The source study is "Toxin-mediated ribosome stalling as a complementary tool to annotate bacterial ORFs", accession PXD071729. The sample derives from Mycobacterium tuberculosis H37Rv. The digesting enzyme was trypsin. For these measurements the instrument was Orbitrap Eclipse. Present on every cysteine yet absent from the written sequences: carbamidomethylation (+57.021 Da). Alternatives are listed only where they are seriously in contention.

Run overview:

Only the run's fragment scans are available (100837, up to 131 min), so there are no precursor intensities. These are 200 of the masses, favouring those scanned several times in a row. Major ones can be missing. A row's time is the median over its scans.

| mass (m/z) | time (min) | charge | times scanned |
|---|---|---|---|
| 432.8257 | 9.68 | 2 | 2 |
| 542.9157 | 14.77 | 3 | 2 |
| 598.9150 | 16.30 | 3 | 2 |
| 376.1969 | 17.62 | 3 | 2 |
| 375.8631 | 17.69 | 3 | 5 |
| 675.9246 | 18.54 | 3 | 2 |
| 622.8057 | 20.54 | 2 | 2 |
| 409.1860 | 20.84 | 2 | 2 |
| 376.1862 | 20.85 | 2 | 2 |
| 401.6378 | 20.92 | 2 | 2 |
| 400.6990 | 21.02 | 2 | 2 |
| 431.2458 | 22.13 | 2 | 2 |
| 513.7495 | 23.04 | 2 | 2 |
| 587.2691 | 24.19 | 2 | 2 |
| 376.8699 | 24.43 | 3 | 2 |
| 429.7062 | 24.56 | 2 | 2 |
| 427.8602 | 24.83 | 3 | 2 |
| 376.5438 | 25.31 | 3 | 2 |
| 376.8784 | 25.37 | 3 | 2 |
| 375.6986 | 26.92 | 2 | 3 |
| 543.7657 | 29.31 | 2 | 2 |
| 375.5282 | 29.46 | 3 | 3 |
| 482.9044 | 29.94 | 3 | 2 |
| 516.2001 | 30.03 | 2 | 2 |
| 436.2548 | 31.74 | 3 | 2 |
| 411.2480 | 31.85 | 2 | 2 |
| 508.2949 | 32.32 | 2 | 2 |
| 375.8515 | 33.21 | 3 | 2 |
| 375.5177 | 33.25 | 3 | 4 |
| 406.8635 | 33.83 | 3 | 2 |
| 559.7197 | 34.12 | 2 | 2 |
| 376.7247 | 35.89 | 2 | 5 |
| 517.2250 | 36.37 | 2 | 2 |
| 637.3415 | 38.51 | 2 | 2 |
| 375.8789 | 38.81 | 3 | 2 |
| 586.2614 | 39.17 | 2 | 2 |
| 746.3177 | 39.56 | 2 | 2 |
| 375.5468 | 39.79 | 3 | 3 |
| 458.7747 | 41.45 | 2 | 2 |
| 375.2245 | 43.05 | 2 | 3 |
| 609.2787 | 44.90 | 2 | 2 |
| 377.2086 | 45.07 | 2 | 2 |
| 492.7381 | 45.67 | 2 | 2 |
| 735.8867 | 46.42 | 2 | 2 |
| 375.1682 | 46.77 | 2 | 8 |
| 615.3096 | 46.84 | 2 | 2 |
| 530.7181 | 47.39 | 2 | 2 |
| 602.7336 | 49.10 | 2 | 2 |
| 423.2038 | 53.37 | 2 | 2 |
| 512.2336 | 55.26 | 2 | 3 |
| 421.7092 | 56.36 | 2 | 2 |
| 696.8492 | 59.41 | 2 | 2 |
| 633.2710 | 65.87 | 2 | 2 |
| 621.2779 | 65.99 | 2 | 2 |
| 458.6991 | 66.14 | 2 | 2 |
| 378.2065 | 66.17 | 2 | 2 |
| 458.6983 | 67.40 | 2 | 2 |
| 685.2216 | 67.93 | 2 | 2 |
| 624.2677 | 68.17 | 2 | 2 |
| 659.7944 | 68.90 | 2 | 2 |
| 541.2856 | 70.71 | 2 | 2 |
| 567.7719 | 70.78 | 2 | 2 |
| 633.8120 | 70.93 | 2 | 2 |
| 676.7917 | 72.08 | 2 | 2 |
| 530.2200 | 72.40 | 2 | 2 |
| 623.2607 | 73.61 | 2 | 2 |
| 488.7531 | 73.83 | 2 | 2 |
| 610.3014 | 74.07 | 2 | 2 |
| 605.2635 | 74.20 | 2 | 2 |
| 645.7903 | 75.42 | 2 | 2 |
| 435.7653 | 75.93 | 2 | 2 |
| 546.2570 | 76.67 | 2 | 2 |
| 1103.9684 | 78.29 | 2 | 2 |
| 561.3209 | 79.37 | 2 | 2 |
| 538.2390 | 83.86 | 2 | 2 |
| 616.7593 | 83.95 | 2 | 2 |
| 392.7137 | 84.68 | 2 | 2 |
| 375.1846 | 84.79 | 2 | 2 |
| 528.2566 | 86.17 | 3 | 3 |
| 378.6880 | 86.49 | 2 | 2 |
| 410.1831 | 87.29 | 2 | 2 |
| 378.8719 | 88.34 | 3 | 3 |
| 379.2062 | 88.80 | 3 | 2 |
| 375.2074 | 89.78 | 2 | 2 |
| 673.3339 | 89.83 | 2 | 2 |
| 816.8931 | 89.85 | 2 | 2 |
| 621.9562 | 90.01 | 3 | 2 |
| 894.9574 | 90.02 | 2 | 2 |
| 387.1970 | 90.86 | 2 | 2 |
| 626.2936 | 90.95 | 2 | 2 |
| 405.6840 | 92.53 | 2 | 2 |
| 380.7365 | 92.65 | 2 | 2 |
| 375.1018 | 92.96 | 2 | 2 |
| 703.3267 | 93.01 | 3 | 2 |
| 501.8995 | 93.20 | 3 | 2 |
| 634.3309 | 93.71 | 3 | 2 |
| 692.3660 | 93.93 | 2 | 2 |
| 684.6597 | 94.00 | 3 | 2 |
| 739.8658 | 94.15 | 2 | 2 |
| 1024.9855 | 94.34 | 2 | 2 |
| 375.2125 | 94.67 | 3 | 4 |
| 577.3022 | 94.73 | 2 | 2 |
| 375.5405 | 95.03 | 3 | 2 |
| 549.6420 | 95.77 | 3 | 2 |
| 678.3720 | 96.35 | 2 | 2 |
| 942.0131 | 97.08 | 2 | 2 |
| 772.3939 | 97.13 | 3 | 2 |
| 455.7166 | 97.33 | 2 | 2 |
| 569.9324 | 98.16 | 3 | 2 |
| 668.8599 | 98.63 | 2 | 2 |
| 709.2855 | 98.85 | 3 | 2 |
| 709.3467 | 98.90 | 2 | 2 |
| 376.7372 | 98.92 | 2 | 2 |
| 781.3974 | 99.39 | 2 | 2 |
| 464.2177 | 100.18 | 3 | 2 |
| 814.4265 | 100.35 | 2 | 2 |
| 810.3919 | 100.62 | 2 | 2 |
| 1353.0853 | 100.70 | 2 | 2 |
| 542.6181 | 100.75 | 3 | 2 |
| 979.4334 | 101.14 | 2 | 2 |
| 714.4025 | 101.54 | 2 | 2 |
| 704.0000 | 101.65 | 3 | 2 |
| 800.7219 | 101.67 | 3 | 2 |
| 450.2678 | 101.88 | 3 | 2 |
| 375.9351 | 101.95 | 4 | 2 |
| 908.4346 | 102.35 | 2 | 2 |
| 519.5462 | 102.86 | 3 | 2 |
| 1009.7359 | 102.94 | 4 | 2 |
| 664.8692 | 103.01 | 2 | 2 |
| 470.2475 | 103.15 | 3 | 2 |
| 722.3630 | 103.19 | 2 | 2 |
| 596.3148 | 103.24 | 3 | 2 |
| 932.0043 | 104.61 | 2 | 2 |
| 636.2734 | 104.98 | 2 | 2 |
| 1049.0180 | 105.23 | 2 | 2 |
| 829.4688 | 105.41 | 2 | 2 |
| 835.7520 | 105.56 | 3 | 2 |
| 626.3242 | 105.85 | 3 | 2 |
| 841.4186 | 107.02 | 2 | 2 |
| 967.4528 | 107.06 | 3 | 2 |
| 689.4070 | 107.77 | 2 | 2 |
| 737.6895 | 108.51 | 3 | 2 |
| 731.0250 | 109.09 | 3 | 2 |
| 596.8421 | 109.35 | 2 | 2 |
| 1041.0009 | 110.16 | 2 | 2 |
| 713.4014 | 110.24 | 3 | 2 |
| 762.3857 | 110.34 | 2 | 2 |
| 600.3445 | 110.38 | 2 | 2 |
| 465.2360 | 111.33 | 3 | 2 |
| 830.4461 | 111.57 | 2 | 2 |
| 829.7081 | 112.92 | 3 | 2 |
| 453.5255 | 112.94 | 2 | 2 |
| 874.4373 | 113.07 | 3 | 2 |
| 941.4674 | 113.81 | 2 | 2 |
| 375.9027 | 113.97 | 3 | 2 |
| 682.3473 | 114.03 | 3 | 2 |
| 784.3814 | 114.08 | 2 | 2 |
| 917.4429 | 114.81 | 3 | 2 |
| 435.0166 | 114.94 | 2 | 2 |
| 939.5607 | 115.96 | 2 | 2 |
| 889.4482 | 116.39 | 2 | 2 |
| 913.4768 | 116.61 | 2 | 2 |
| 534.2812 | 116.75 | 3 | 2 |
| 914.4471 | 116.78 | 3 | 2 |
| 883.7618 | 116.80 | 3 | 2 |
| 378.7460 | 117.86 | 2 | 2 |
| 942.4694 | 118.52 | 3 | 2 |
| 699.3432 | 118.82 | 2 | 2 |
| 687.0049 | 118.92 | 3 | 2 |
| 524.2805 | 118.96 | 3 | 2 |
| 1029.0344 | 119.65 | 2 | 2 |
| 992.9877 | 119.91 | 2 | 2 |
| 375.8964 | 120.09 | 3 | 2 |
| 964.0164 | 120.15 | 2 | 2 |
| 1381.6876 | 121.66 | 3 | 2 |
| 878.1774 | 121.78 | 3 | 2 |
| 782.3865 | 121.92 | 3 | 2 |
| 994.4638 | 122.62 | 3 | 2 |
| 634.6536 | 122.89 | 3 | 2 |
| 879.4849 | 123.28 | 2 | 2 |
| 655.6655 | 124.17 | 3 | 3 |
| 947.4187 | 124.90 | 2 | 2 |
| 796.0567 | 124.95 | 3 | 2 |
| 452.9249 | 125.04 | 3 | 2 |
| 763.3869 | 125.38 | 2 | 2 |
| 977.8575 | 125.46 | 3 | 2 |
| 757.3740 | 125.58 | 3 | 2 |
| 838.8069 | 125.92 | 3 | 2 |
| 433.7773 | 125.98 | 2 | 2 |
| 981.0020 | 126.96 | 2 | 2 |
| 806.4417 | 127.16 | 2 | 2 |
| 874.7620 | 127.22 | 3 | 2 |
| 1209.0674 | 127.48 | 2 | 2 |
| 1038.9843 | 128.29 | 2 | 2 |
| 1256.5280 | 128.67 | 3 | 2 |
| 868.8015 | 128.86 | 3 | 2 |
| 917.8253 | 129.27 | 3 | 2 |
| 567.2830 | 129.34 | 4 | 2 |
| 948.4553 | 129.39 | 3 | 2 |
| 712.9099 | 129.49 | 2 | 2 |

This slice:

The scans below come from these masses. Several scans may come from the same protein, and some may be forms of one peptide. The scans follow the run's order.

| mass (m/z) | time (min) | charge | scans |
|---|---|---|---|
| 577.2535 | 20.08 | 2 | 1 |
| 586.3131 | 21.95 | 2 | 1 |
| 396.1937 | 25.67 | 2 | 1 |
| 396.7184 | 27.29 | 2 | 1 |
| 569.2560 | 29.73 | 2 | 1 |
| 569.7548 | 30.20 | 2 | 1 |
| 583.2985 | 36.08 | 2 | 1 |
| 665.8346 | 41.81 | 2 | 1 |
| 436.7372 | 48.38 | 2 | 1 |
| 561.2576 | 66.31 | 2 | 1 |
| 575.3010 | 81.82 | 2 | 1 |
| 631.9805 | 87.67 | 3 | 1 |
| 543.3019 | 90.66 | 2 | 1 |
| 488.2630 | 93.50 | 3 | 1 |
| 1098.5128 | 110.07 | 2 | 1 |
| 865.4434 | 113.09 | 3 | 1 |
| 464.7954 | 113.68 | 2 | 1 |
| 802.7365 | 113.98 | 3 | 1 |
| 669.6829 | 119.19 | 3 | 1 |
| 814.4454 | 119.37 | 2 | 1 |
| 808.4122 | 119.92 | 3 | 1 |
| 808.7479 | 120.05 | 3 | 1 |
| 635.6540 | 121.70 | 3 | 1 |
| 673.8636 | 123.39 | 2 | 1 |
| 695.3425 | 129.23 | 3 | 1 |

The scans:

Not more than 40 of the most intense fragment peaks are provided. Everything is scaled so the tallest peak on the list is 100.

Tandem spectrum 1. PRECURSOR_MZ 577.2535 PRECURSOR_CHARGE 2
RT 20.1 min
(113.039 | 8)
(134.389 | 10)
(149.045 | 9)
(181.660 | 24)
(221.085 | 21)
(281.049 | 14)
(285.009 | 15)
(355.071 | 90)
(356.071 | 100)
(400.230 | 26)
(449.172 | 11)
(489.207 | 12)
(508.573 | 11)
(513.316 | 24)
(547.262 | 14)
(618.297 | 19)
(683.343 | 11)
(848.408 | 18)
Peak labels: 400.230 y3; 547.262 y4; 618.297 y5; 848.408 y7; 683.343 y6-CH4SO; 489.207 y8-H2O++; 449.172 int(AM(+15.99)TE)
Candidate peptides: {"SAM(+15.99)TEAM(+15.99)PQR": "strong"}

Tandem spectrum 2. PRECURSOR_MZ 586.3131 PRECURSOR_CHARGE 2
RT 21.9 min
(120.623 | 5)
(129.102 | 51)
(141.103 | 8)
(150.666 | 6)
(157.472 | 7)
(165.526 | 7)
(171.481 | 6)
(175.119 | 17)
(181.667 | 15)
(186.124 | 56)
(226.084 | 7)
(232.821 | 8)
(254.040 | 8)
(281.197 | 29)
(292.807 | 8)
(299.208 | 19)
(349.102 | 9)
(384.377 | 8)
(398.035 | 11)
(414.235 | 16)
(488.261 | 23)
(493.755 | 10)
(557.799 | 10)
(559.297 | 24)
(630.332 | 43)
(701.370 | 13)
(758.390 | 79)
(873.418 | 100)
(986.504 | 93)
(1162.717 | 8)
Peak labels: 175.119 y1; 488.261 y4; 559.297 y5; 630.332 y6; 701.370 y7; 758.390 y8; 873.418 y9; 986.504 y10; 493.755 y10++; 557.799 y11++; 186.124 b2; 299.208 b3; 414.235 b4; 281.197 b3-H2O
Candidate peptides: {"GKLDGAAAGQQR": "very strong"}

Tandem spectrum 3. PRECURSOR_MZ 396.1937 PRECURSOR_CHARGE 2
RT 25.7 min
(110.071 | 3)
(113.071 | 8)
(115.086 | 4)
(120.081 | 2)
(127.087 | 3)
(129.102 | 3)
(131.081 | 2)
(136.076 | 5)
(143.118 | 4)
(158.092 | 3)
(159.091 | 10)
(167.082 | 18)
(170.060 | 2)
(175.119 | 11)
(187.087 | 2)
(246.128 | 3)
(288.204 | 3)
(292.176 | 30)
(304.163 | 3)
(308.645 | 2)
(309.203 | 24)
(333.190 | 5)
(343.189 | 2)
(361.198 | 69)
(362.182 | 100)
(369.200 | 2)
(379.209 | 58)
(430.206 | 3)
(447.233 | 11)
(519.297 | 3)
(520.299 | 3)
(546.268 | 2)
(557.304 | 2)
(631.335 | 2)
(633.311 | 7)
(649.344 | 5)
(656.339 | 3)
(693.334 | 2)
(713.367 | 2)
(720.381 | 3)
Peak labels: 175.119 y1; 333.190 y3; 447.233 y4; 633.311 y5; 158.092 y1-NH3; 430.206 y4-NH3; 308.645 y5-NH3++; 131.081 a2; 159.091 W immonium
Candidate peptides: {"GTWNGTR": "strong"}

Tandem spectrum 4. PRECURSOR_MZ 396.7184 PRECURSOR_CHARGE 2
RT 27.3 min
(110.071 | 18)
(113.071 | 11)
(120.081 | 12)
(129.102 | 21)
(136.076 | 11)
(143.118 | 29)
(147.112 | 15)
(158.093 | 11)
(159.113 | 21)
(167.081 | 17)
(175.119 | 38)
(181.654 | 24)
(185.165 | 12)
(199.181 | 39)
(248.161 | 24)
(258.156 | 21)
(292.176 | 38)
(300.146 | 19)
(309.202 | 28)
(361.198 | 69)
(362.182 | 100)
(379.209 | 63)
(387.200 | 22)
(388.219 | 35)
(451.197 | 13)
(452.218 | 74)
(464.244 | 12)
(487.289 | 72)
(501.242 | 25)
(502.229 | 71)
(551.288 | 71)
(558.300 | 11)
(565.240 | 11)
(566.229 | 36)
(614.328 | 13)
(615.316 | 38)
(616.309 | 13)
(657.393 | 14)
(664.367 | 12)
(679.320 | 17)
Peak labels: 147.112 y1; 248.161 y2; 452.218 y4; 551.288 y5; 664.367 y6; 361.198 y7++; 129.102 y1-H2O; 388.219 y4-CH4SO; 487.289 y5-CH4SO; 657.393 y7-CH4SO
Candidate peptides: {"AGIVGM(+15.99)TK": "very strong"}

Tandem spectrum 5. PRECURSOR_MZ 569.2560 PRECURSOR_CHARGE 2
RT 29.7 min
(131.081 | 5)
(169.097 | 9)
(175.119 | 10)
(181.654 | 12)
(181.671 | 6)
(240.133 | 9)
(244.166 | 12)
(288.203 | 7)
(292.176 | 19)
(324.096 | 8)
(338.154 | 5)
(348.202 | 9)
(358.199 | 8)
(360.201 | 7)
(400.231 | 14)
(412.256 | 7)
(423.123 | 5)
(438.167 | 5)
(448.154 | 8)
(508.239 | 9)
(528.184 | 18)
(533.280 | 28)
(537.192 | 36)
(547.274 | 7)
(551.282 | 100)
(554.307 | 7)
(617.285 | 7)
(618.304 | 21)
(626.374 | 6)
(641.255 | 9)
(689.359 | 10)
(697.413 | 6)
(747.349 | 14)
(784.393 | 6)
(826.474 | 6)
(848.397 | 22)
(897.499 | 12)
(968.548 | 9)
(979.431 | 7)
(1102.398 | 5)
Against scan 1, this peptide measures about 16.00 Da lighter. The peaks in common include that scan's y3, y4, y5 and y7.
Peak labels: 175.119 y1; 400.231 y3; 547.274 y4; 618.304 y5; 747.349 y6; 848.397 y7; 979.431 y8; 554.307 y5-CH4SO; 784.393 y7-CH4SO; 131.081 a2
Candidate peptides: {"SAMTEAM(+15.99)PQR": "very strong"}

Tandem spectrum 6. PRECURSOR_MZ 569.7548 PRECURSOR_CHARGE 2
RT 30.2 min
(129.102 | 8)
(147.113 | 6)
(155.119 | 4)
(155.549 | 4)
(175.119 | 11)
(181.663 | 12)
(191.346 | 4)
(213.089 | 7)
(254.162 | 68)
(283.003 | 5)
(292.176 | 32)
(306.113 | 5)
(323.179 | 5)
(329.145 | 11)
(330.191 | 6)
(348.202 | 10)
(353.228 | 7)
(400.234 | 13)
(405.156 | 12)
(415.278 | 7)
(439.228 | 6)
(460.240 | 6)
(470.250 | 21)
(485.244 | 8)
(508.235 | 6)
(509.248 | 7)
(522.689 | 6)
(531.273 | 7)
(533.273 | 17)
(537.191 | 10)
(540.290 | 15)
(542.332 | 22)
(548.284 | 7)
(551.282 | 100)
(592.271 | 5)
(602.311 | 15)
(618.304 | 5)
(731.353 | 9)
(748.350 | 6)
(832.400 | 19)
Peak labels: 175.119 y1; 400.234 y3; 531.273 y4; 602.311 y5; 731.353 y6; 832.400 y7; 306.113 b3
Candidate peptides: {"SAM(+15.99)TEAMPQR with an M+1 precursor": "strong"}

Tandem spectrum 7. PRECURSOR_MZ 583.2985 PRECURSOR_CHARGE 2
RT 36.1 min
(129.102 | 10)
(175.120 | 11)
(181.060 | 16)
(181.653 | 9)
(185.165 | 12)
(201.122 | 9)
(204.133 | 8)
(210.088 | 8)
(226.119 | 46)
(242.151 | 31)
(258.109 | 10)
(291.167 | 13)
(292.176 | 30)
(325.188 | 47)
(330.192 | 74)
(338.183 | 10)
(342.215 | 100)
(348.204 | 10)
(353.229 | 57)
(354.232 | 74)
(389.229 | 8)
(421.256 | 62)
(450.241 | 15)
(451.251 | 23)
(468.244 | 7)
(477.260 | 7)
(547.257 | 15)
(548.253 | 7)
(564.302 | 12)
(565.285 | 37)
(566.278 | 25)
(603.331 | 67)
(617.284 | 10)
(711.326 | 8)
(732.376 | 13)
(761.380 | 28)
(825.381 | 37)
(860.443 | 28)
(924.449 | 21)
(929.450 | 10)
Peak labels: 204.133 y2; 291.167 y3; 477.260 y5; 564.302 y6; 711.326 y7; 825.381 y8; 924.449 y9; 242.151 b3; 129.102 y1-H2O; 761.380 y8-CH4SO
Candidate peptides: {"GAIVNM(+15.99)SSVSGK": "strong"}

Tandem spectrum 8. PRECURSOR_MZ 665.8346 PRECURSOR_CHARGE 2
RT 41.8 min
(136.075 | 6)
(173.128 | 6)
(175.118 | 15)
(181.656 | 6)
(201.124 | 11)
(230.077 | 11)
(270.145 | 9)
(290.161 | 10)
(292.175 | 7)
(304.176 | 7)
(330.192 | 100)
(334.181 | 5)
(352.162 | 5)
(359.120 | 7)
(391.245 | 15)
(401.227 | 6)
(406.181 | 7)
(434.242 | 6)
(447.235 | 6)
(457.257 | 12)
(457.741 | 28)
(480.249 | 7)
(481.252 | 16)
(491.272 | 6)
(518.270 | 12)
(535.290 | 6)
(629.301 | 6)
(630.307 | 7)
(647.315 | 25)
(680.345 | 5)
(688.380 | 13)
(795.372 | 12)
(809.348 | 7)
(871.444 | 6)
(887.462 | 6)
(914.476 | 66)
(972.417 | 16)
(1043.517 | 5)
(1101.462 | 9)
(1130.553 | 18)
Peak labels: 175.118 y1; 447.235 y4; 518.270 y5; 688.380 y7; 914.476 y9; 457.741 y9++; 1043.517 y10; 1130.553 y11; 201.124 b2; 270.145 b3-H2O; 173.128 a2
Candidate peptides: {"VTSEPEGLATGNR": "very strong"}

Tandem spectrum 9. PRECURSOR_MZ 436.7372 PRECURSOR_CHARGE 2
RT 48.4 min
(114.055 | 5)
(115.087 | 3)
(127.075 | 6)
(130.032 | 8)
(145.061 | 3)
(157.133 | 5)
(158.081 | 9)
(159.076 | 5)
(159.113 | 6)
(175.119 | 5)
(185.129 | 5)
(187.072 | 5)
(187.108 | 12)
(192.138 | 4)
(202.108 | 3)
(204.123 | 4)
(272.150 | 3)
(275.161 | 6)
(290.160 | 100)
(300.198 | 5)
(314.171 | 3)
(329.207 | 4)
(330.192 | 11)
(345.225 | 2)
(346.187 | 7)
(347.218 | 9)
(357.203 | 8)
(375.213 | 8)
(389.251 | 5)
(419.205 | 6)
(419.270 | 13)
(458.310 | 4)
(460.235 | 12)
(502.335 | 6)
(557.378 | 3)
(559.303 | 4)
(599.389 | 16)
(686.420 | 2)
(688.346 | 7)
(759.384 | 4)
Peak labels: 175.119 y1; 460.235 y4; 559.303 y5; 688.346 y6; 759.384 y7; 185.129 b2; 314.171 b3; 157.133 a2
Candidate peptides: {"LAEVPMGR": "strong"}

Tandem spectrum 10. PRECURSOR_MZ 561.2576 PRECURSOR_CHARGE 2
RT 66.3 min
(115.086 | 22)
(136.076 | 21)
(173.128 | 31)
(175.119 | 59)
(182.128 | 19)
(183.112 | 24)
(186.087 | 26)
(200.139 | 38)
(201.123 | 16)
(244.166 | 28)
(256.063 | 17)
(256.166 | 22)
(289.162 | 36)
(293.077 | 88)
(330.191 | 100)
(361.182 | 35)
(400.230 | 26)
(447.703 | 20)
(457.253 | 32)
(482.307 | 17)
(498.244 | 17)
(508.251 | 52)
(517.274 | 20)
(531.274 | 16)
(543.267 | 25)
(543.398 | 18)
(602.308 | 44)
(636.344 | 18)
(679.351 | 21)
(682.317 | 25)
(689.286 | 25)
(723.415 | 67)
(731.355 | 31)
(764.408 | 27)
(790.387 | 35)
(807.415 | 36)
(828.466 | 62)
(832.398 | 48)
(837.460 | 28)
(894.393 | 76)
Relative to scan 5, this peptide measures about 16.00 Da lighter. Recurring here: scan 5's y1 and y3. Shifted by that mass: scan 5's y4 to 531.274, y5 to 602.308, y6 to 731.355, y7 to 832.398.
Peak labels: 175.119 y1; 400.230 y3; 531.274 y4; 602.308 y5; 731.355 y6; 832.398 y7
Candidate peptides: {"SAMTEAMPQR": "very strong"}

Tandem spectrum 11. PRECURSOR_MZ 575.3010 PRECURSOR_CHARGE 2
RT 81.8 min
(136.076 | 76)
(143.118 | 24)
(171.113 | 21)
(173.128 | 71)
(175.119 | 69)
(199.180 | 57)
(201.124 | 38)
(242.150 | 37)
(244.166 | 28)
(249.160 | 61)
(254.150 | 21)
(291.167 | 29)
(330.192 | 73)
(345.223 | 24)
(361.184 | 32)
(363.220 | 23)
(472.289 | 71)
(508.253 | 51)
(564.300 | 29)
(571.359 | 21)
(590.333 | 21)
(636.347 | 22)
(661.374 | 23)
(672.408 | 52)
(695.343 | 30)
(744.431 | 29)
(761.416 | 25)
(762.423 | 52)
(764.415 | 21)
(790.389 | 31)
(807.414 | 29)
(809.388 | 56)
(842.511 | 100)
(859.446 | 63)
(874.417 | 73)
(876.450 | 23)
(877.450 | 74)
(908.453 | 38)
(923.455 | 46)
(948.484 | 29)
Relative to scan 7, this peptide measures about 15.99 Da lighter. The peaks in common include scan 7's b3, y3 and y6. Moved by the same mass: that scan's y7 to 695.343, y8 to 809.388, y9 to 908.453.
Peak labels: 291.167 y3; 564.300 y6; 695.343 y7; 809.388 y8; 908.453 y9; 242.150 b3; 859.446 b9
Candidate peptides: {"GAIVNMSSVSGK": "strong"}

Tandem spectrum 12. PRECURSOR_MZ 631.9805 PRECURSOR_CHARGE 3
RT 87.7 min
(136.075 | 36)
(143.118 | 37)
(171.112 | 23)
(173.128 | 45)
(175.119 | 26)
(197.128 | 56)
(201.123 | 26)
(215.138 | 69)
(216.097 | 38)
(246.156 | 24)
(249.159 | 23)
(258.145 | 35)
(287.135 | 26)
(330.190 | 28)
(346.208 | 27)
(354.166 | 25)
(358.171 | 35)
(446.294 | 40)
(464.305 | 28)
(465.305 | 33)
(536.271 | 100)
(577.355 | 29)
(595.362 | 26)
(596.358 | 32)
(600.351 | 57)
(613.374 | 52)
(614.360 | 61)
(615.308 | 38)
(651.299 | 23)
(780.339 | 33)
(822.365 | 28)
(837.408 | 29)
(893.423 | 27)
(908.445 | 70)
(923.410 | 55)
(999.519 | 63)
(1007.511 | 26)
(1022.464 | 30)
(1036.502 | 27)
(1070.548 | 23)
Peak labels: 175.119 y1; 246.156 y2; 999.519 y10; 1070.548 y11; 171.112 b2; 143.118 a2
Candidate peptides: {"AVVADACHAPTPTNAATAR": "strong"}
Looks chimeric with: EIELEDPYEK, 2+, precursor 632.80. Ions: 536.271 y4; 651.299 y5; 780.339 y6; 893.423 y7; 1022.464 y8

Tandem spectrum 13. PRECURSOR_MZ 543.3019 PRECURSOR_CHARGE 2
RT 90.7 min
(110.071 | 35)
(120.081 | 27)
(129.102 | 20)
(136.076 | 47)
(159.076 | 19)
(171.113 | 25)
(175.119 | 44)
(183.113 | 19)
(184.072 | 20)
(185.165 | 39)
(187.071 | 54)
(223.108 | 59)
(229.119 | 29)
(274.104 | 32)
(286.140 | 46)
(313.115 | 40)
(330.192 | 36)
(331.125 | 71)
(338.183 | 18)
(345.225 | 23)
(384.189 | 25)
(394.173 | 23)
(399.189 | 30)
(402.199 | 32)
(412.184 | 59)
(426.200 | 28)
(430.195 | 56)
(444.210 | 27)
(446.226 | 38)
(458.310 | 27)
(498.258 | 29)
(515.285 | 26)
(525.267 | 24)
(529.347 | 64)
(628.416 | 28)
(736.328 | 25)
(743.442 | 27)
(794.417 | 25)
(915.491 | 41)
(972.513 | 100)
Peak labels: 175.119 y1; 345.225 y3; 458.310 y4; 529.347 y5; 628.416 y6; 743.442 y7; 915.491 y9; 972.513 y10; 171.113 b2; 286.140 int(DVA)
Candidate peptides: {"LGGDDVALAVR": "very strong"}

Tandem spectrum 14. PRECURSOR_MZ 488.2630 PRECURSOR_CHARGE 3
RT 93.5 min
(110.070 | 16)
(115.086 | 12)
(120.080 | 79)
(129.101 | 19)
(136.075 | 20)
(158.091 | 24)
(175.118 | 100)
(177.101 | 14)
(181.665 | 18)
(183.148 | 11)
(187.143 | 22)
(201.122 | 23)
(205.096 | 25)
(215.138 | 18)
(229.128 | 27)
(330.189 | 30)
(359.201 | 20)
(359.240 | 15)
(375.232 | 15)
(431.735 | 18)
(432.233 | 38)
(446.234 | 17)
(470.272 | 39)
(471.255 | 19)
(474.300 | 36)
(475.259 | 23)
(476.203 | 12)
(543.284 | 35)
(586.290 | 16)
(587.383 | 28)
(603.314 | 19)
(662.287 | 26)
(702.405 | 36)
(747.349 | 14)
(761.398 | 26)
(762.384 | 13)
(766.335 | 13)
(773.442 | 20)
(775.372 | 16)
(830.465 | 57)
Peak labels: 175.118 y1; 475.259 y4; 603.314 y5; 761.398 b7; 158.091 y1-NH3; 229.128 y2-NH3; 586.290 y5-NH3; 110.070 H immonium
Candidate peptides: {"GPQHLVEVQQTAR": "strong"}

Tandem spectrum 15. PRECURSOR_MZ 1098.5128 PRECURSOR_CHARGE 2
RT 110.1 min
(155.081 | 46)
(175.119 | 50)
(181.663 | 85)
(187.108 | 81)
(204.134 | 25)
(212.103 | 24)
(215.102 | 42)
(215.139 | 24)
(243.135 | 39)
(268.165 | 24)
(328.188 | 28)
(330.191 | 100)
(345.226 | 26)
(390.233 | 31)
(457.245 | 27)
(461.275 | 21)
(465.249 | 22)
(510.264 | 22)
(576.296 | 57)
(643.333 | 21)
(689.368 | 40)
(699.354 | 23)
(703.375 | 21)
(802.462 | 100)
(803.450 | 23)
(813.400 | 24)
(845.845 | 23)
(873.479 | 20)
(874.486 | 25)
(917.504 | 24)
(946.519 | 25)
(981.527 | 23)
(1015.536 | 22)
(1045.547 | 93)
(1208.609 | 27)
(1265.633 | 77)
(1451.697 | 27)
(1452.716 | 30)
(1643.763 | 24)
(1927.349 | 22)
Peak labels: 175.119 y1; 345.226 y3; 576.296 y5; 689.368 y6; 802.462 y7; 917.504 y8; 1045.547 y10; 1208.609 y11; 1265.633 y12; 1451.697 y14; 215.102 b2; 328.188 b3; 510.264 b5-H2O; 187.108 a2; 215.139 int(LE-CO); 243.135 int(LE)
Candidate peptides: {"DVLEAGCGEGYGADLIACVAR": "very strong"}

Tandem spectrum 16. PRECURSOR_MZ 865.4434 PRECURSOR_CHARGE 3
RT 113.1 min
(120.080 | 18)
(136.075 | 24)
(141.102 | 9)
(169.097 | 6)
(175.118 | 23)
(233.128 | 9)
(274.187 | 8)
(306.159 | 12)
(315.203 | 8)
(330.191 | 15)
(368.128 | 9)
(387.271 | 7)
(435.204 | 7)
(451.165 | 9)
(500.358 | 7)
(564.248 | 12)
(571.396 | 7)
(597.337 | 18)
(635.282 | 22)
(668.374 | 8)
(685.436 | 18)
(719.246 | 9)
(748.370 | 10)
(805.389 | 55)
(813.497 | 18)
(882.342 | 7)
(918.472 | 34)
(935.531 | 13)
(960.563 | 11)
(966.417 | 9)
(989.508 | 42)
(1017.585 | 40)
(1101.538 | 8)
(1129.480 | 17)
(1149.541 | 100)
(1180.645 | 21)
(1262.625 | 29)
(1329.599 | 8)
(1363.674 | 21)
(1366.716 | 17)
Peak labels: 315.203 y3; 597.337 y6; 668.374 y7; 935.531 y10; 120.080 F immonium; 136.075 Y immonium
Candidate peptides: {"IAYDASQQVFGFAPYPAVAPGQPAK with an M+1 precursor": "weak"}

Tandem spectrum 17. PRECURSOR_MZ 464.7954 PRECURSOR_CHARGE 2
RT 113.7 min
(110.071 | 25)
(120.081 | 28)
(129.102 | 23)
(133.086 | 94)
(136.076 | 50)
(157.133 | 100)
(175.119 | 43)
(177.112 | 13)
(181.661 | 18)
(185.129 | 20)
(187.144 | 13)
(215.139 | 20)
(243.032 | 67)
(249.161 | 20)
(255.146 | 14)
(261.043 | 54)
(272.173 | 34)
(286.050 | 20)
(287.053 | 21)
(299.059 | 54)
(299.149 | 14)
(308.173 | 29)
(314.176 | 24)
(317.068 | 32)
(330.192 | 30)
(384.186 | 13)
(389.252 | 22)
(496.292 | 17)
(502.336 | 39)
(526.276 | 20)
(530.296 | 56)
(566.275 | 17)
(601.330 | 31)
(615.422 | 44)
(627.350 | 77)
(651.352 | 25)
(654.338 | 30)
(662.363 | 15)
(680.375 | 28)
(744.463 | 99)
Peak labels: 175.119 y1; 389.252 y3; 502.336 y4; 615.422 y5; 744.463 y6; 185.129 b2; 314.176 b3; 157.133 a2
Candidate peptides: {"AIELITLR": "very strong"}
Looks chimeric with: GLHFAQLPPSQAK, 3+, precursor 465.26. Ions: 308.173 b3; 526.276 b5; 530.296 y5; 627.350 y6; 654.338 b6

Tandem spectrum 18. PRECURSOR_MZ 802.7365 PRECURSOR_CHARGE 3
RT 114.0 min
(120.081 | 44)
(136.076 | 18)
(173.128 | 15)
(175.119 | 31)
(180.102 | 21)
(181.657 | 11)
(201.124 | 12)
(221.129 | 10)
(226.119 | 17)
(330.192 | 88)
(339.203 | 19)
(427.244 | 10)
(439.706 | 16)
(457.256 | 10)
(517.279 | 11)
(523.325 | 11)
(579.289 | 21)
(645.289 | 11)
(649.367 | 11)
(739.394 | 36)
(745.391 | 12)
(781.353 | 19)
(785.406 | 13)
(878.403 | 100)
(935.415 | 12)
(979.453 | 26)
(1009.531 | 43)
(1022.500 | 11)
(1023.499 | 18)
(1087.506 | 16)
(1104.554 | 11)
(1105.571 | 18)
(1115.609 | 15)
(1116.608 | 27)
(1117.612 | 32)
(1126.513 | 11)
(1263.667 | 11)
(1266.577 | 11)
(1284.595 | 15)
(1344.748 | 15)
Peak labels: 175.119 y1; 579.289 y4; 781.353 y6; 878.403 y7; 439.706 y7++; 979.453 y8; 1126.513 y9; 1284.595 y11; 339.203 b3; 523.325 b5; 1009.531 b10; 1266.577 y11-H2O; 649.367 b7-H2O; 1263.667 b13-NH3; 173.128 int(SI-CO); 201.124 int(SI); 226.119 int(PQ); 120.081 F immonium
Candidate peptides: {"IPQLAGSINDIGTFTPSDEQFR": "strong"}

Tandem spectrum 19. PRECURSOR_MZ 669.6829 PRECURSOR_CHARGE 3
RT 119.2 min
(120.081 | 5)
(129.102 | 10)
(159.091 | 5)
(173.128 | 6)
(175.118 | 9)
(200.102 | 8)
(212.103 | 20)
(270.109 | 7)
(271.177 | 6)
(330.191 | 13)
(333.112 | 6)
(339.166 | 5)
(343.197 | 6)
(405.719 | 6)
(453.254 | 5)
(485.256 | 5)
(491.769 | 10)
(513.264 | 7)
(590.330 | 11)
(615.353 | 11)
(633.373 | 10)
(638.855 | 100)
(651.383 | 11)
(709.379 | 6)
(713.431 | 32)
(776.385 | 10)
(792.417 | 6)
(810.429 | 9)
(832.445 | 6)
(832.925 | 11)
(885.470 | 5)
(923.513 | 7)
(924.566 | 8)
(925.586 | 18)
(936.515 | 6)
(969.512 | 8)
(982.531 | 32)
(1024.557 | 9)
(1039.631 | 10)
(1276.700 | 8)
Peak labels: 175.118 y1; 832.445 y7; 969.512 y8; 485.256 y8++; 590.330 y10++; 1276.700 y11; 638.855 y11++; 776.385 y13++; 832.925 y14++; 343.197 b4; 212.103 b3-H2O
Candidate peptides: {"ASALLCDPPLHENTLTVR": "strong"}
Looks chimeric with: RPVCPVTLTPGDPALASVR, 3+, precursor 669.37. Ions: 513.264 b4; 709.379 b6; 713.431 y7; 810.429 b7; 923.513 b8; 982.531 y10; 1024.557 b9

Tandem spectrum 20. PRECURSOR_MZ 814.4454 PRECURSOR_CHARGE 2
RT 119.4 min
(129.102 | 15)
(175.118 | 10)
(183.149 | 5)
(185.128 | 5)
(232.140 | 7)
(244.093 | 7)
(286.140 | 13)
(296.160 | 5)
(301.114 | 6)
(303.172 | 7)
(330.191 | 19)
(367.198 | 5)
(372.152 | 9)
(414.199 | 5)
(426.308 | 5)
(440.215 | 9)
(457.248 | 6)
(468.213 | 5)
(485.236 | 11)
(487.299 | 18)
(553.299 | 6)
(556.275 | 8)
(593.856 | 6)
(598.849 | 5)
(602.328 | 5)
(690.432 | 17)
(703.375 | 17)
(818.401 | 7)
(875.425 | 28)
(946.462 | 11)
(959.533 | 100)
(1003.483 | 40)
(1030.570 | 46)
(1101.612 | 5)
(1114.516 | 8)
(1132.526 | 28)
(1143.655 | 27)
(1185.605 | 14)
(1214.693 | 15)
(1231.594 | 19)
Peak labels: 175.118 y1; 232.140 y2; 690.432 y6; 959.533 y9; 1030.570 y10; 1143.655 y11; 1214.693 y12; 286.140 b3; 414.199 b4; 485.236 b5; 598.849 y12-H2O++; 468.213 b5-NH3; 185.128 int(AL); 244.093 int(DQ); 301.114 int(GDQ); 372.152 int(GDQA)
Candidate peptides: {"LGDQALAPGDVFLVGR": "very strong"}

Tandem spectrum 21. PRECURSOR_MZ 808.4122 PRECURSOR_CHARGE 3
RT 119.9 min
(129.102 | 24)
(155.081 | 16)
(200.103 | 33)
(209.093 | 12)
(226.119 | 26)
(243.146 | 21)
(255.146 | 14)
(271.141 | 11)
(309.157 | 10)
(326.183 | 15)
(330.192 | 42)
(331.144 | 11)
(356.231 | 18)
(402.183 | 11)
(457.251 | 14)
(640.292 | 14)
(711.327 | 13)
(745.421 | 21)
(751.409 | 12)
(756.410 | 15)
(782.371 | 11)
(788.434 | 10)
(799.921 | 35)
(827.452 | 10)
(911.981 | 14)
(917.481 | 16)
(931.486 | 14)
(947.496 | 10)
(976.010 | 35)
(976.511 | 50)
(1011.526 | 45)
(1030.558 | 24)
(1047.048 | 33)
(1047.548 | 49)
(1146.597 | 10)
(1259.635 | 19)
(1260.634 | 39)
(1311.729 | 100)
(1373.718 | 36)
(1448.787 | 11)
Peak labels: 745.421 y7; 931.486 y9; 1030.558 y10; 1311.729 y13; 1448.787 y14; 911.981 y18++; 947.496 y19++; 976.010 y20++; 1011.526 y21++; 1047.048 y22++; 200.103 b3; 331.144 b4; 402.183 b5; 255.146 y2-NH3; 751.409 y15-H2O++; 271.141 int(AAGA); 976.511 y20++ 13C; 1047.548 y22++ 13C
Candidate peptides: {"GAAMAAGAATMAHPALVADATTSLPR": "strong"}

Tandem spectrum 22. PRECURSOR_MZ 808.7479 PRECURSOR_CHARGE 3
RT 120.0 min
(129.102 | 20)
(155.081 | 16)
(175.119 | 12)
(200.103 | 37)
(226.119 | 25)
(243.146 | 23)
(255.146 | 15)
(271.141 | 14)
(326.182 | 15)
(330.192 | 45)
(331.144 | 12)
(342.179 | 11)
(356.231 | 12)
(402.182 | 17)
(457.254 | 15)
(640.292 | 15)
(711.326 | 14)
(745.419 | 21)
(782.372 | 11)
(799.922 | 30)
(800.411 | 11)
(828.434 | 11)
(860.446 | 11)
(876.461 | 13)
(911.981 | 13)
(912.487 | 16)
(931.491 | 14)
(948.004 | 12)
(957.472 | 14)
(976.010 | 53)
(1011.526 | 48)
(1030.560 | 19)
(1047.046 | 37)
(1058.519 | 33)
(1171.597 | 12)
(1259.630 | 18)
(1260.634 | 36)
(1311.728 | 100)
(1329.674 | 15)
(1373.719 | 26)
Peak labels: 175.119 y1; 745.419 y7; 860.446 y8; 931.491 y9; 1030.560 y10; 1311.728 y13; 876.461 y17++; 911.981 y18++; 976.010 y20++; 1011.526 y21++; 1047.046 y22++; 200.103 b3; 331.144 b4; 402.182 b5; 255.146 y2-NH3; 271.141 int(AAGA); 912.487 y18++ 13C
Candidate peptides: {"GAAMAAGAATMAHPALVADATTSLPR with an M+1 precursor": "strong"}

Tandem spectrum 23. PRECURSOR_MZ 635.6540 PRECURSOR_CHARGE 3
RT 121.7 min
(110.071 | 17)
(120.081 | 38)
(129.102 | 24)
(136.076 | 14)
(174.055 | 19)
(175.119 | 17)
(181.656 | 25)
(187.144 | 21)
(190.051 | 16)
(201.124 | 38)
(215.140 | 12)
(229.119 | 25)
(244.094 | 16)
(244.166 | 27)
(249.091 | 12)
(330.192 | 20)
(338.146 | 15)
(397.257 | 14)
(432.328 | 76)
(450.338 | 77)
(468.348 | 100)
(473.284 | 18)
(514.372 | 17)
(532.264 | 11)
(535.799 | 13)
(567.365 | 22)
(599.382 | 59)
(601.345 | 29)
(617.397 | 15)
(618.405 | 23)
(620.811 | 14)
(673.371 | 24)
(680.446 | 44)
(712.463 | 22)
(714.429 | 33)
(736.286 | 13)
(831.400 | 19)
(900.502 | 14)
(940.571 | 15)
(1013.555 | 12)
Peak labels: 397.257 y3; 567.365 y5; 680.446 y6; 249.091 b2; 736.286 b6; 129.102 y1-H2O; 110.071 H immonium; 120.081 F immonium
Candidate peptides: {"TM(+15.99)TEEQFDQVIAVHLK": "strong"}
Looks chimeric with: WDATATELNNALQNLAR, 3+, precursor 634.32. Ions: 175.119 y1; 473.284 y4; 601.345 y5; 714.429 y6; 1013.555 y9

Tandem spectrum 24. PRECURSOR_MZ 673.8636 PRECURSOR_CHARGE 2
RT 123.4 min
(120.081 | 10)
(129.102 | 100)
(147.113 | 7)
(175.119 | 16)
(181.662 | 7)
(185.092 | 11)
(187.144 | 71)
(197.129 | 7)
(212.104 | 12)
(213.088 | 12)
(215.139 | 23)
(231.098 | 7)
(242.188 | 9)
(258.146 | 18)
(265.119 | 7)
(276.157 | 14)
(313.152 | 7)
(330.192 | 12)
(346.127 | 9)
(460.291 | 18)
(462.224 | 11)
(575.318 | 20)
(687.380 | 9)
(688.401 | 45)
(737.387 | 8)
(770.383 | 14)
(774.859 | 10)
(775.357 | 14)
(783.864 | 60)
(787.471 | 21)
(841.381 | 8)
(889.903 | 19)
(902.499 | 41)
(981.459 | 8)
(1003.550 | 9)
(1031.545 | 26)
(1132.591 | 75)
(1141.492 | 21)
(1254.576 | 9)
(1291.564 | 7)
Peak labels: 175.119 y1; 460.291 y4; 575.318 y5; 688.401 y6; 787.471 y7; 902.499 y8; 1031.545 y9; 1132.591 y10; 215.139 b2; 197.129 b2-H2O; 187.144 a2; 213.088 int(TE-H2O); 231.098 int(TE); 346.127 int(TED)
Candidate peptides: {"TLTEDVLDTLAR": "very strong"}

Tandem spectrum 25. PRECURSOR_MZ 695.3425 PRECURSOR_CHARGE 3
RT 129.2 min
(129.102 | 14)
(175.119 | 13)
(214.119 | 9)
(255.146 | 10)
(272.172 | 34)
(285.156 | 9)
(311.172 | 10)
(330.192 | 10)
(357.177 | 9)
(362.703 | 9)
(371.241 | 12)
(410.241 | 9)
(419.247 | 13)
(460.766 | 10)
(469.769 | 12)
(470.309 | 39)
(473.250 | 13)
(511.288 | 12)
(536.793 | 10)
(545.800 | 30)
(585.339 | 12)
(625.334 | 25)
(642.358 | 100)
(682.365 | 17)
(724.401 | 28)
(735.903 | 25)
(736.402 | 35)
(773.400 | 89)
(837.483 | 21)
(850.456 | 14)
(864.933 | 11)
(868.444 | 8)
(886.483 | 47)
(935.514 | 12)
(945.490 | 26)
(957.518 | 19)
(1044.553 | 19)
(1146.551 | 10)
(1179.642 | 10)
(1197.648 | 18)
Peak labels: 175.119 y1; 682.365 y6; 868.444 y7; 357.177 b4
Candidate peptides: {"IGADPLGGASVDYWGEIAHR": "strong"}
Looks chimeric with: DAKPNVVLTTSAIMGDVVPR, 3+, precursor 695.05. Ions: 272.172 y2; 371.241 y3; 470.309 y4; 585.339 y5; 625.334 b6; 642.358 y6; 724.401 b7; 773.400 y7; 837.483 b8; 886.483 y8; 957.518 y9; 1044.553 y10; 1197.648 b12

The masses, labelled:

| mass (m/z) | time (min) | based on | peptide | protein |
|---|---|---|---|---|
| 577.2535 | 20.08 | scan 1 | SAM(+15.99)TEAM(+15.99)PQR | fabG2 |
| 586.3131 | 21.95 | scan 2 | GKLDGAAAGQQR | Conserved protein (I6XEK2) |
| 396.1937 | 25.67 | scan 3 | GTWNGTR | fabG2 |
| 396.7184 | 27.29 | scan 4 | AGIVGM(+15.99)TK | fabG2 |
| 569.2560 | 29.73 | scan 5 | SAMTEAM(+15.99)PQR | fabG2 |
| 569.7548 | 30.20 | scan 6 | SAM(+15.99)TEAMPQR with an M+1 precursor | fabG2 |
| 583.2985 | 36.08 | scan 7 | GAIVNM(+15.99)SSVSGK | fabG2 |
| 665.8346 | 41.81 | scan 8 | VTSEPEGLATGNR | pimF |
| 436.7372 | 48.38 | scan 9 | LAEVPMGR | fabG2 |
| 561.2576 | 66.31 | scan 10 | SAMTEAMPQR | fabG2 |
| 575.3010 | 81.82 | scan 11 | GAIVNMSSVSGK | fabG2 |
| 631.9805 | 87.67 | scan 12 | AVVADACHAPTPTNAATAR | ipdE2 |
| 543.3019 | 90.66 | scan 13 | LGGDDVALAVR | fabG2 |
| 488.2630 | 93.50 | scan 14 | GPQHLVEVQQTAR | pgmA |
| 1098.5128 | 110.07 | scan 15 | DVLEAGCGEGYGADLIACVAR | Rv3030 |
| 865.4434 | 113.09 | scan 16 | IAYDASQQVFGFAPYPAVAPGQPAK with an M+1 precursor (uncertain) | lpqY, if the peptide is right |
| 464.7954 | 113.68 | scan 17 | AIELITLR | Nucleotidyl transferase AbiEii/AbiGii toxin family protein (L7N686) |
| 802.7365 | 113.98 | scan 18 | IPQLAGSINDIGTFTPSDEQFR | lpqY |
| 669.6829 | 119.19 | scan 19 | ASALLCDPPLHENTLTVR | pimF |
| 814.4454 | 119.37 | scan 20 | LGDQALAPGDVFLVGR | Possible conserved membrane protein (O06404) |
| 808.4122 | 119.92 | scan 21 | GAAMAAGAATMAHPALVADATTSLPR | Possible conserved membrane protein (O06404) |
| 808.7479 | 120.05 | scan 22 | GAAMAAGAATMAHPALVADATTSLPR with an M+1 precursor | Possible conserved membrane protein (O06404) |
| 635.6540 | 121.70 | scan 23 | TM(+15.99)TEEQFDQVIAVHLK | fabG2 |
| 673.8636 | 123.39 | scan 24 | TLTEDVLDTLAR | Uncharacterized protein (L7N668) |
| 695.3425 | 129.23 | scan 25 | IGADPLGGASVDYWGEIAHR | pgmA |

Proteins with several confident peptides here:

- Scans 1, 3, 4, 5, 6, 7, 9, 10, 11, 13 and 23: 7 peptides of Uncharacterized oxidoreductase Rv1350 (fabG2, P9WGR9). These scans cover residues 51-61, 101-123, 135-146, 160-167, 190-199 and 205-212 of its 247 residues.
- Scans 8 and 19: 2 peptides of Putative glycosyltransferases (pimF, P9WMX5). These scans cover residues 140-157 and 330-342 of its 342 residues.
- Scans 14 and 25: 2 peptides of Probable phosphoglucomutase PgmA (Glucose phosphomutase) (PGM) (pgmA, I6Y2G3). These scans cover residues 229-248 and 527-539 of its 547 residues.
- Scans 20, 21 and 22: 2 peptides of Possible conserved membrane protein (Rv0538, O06404). These scans cover residues 155-170 and 203-228 of its 548 residues.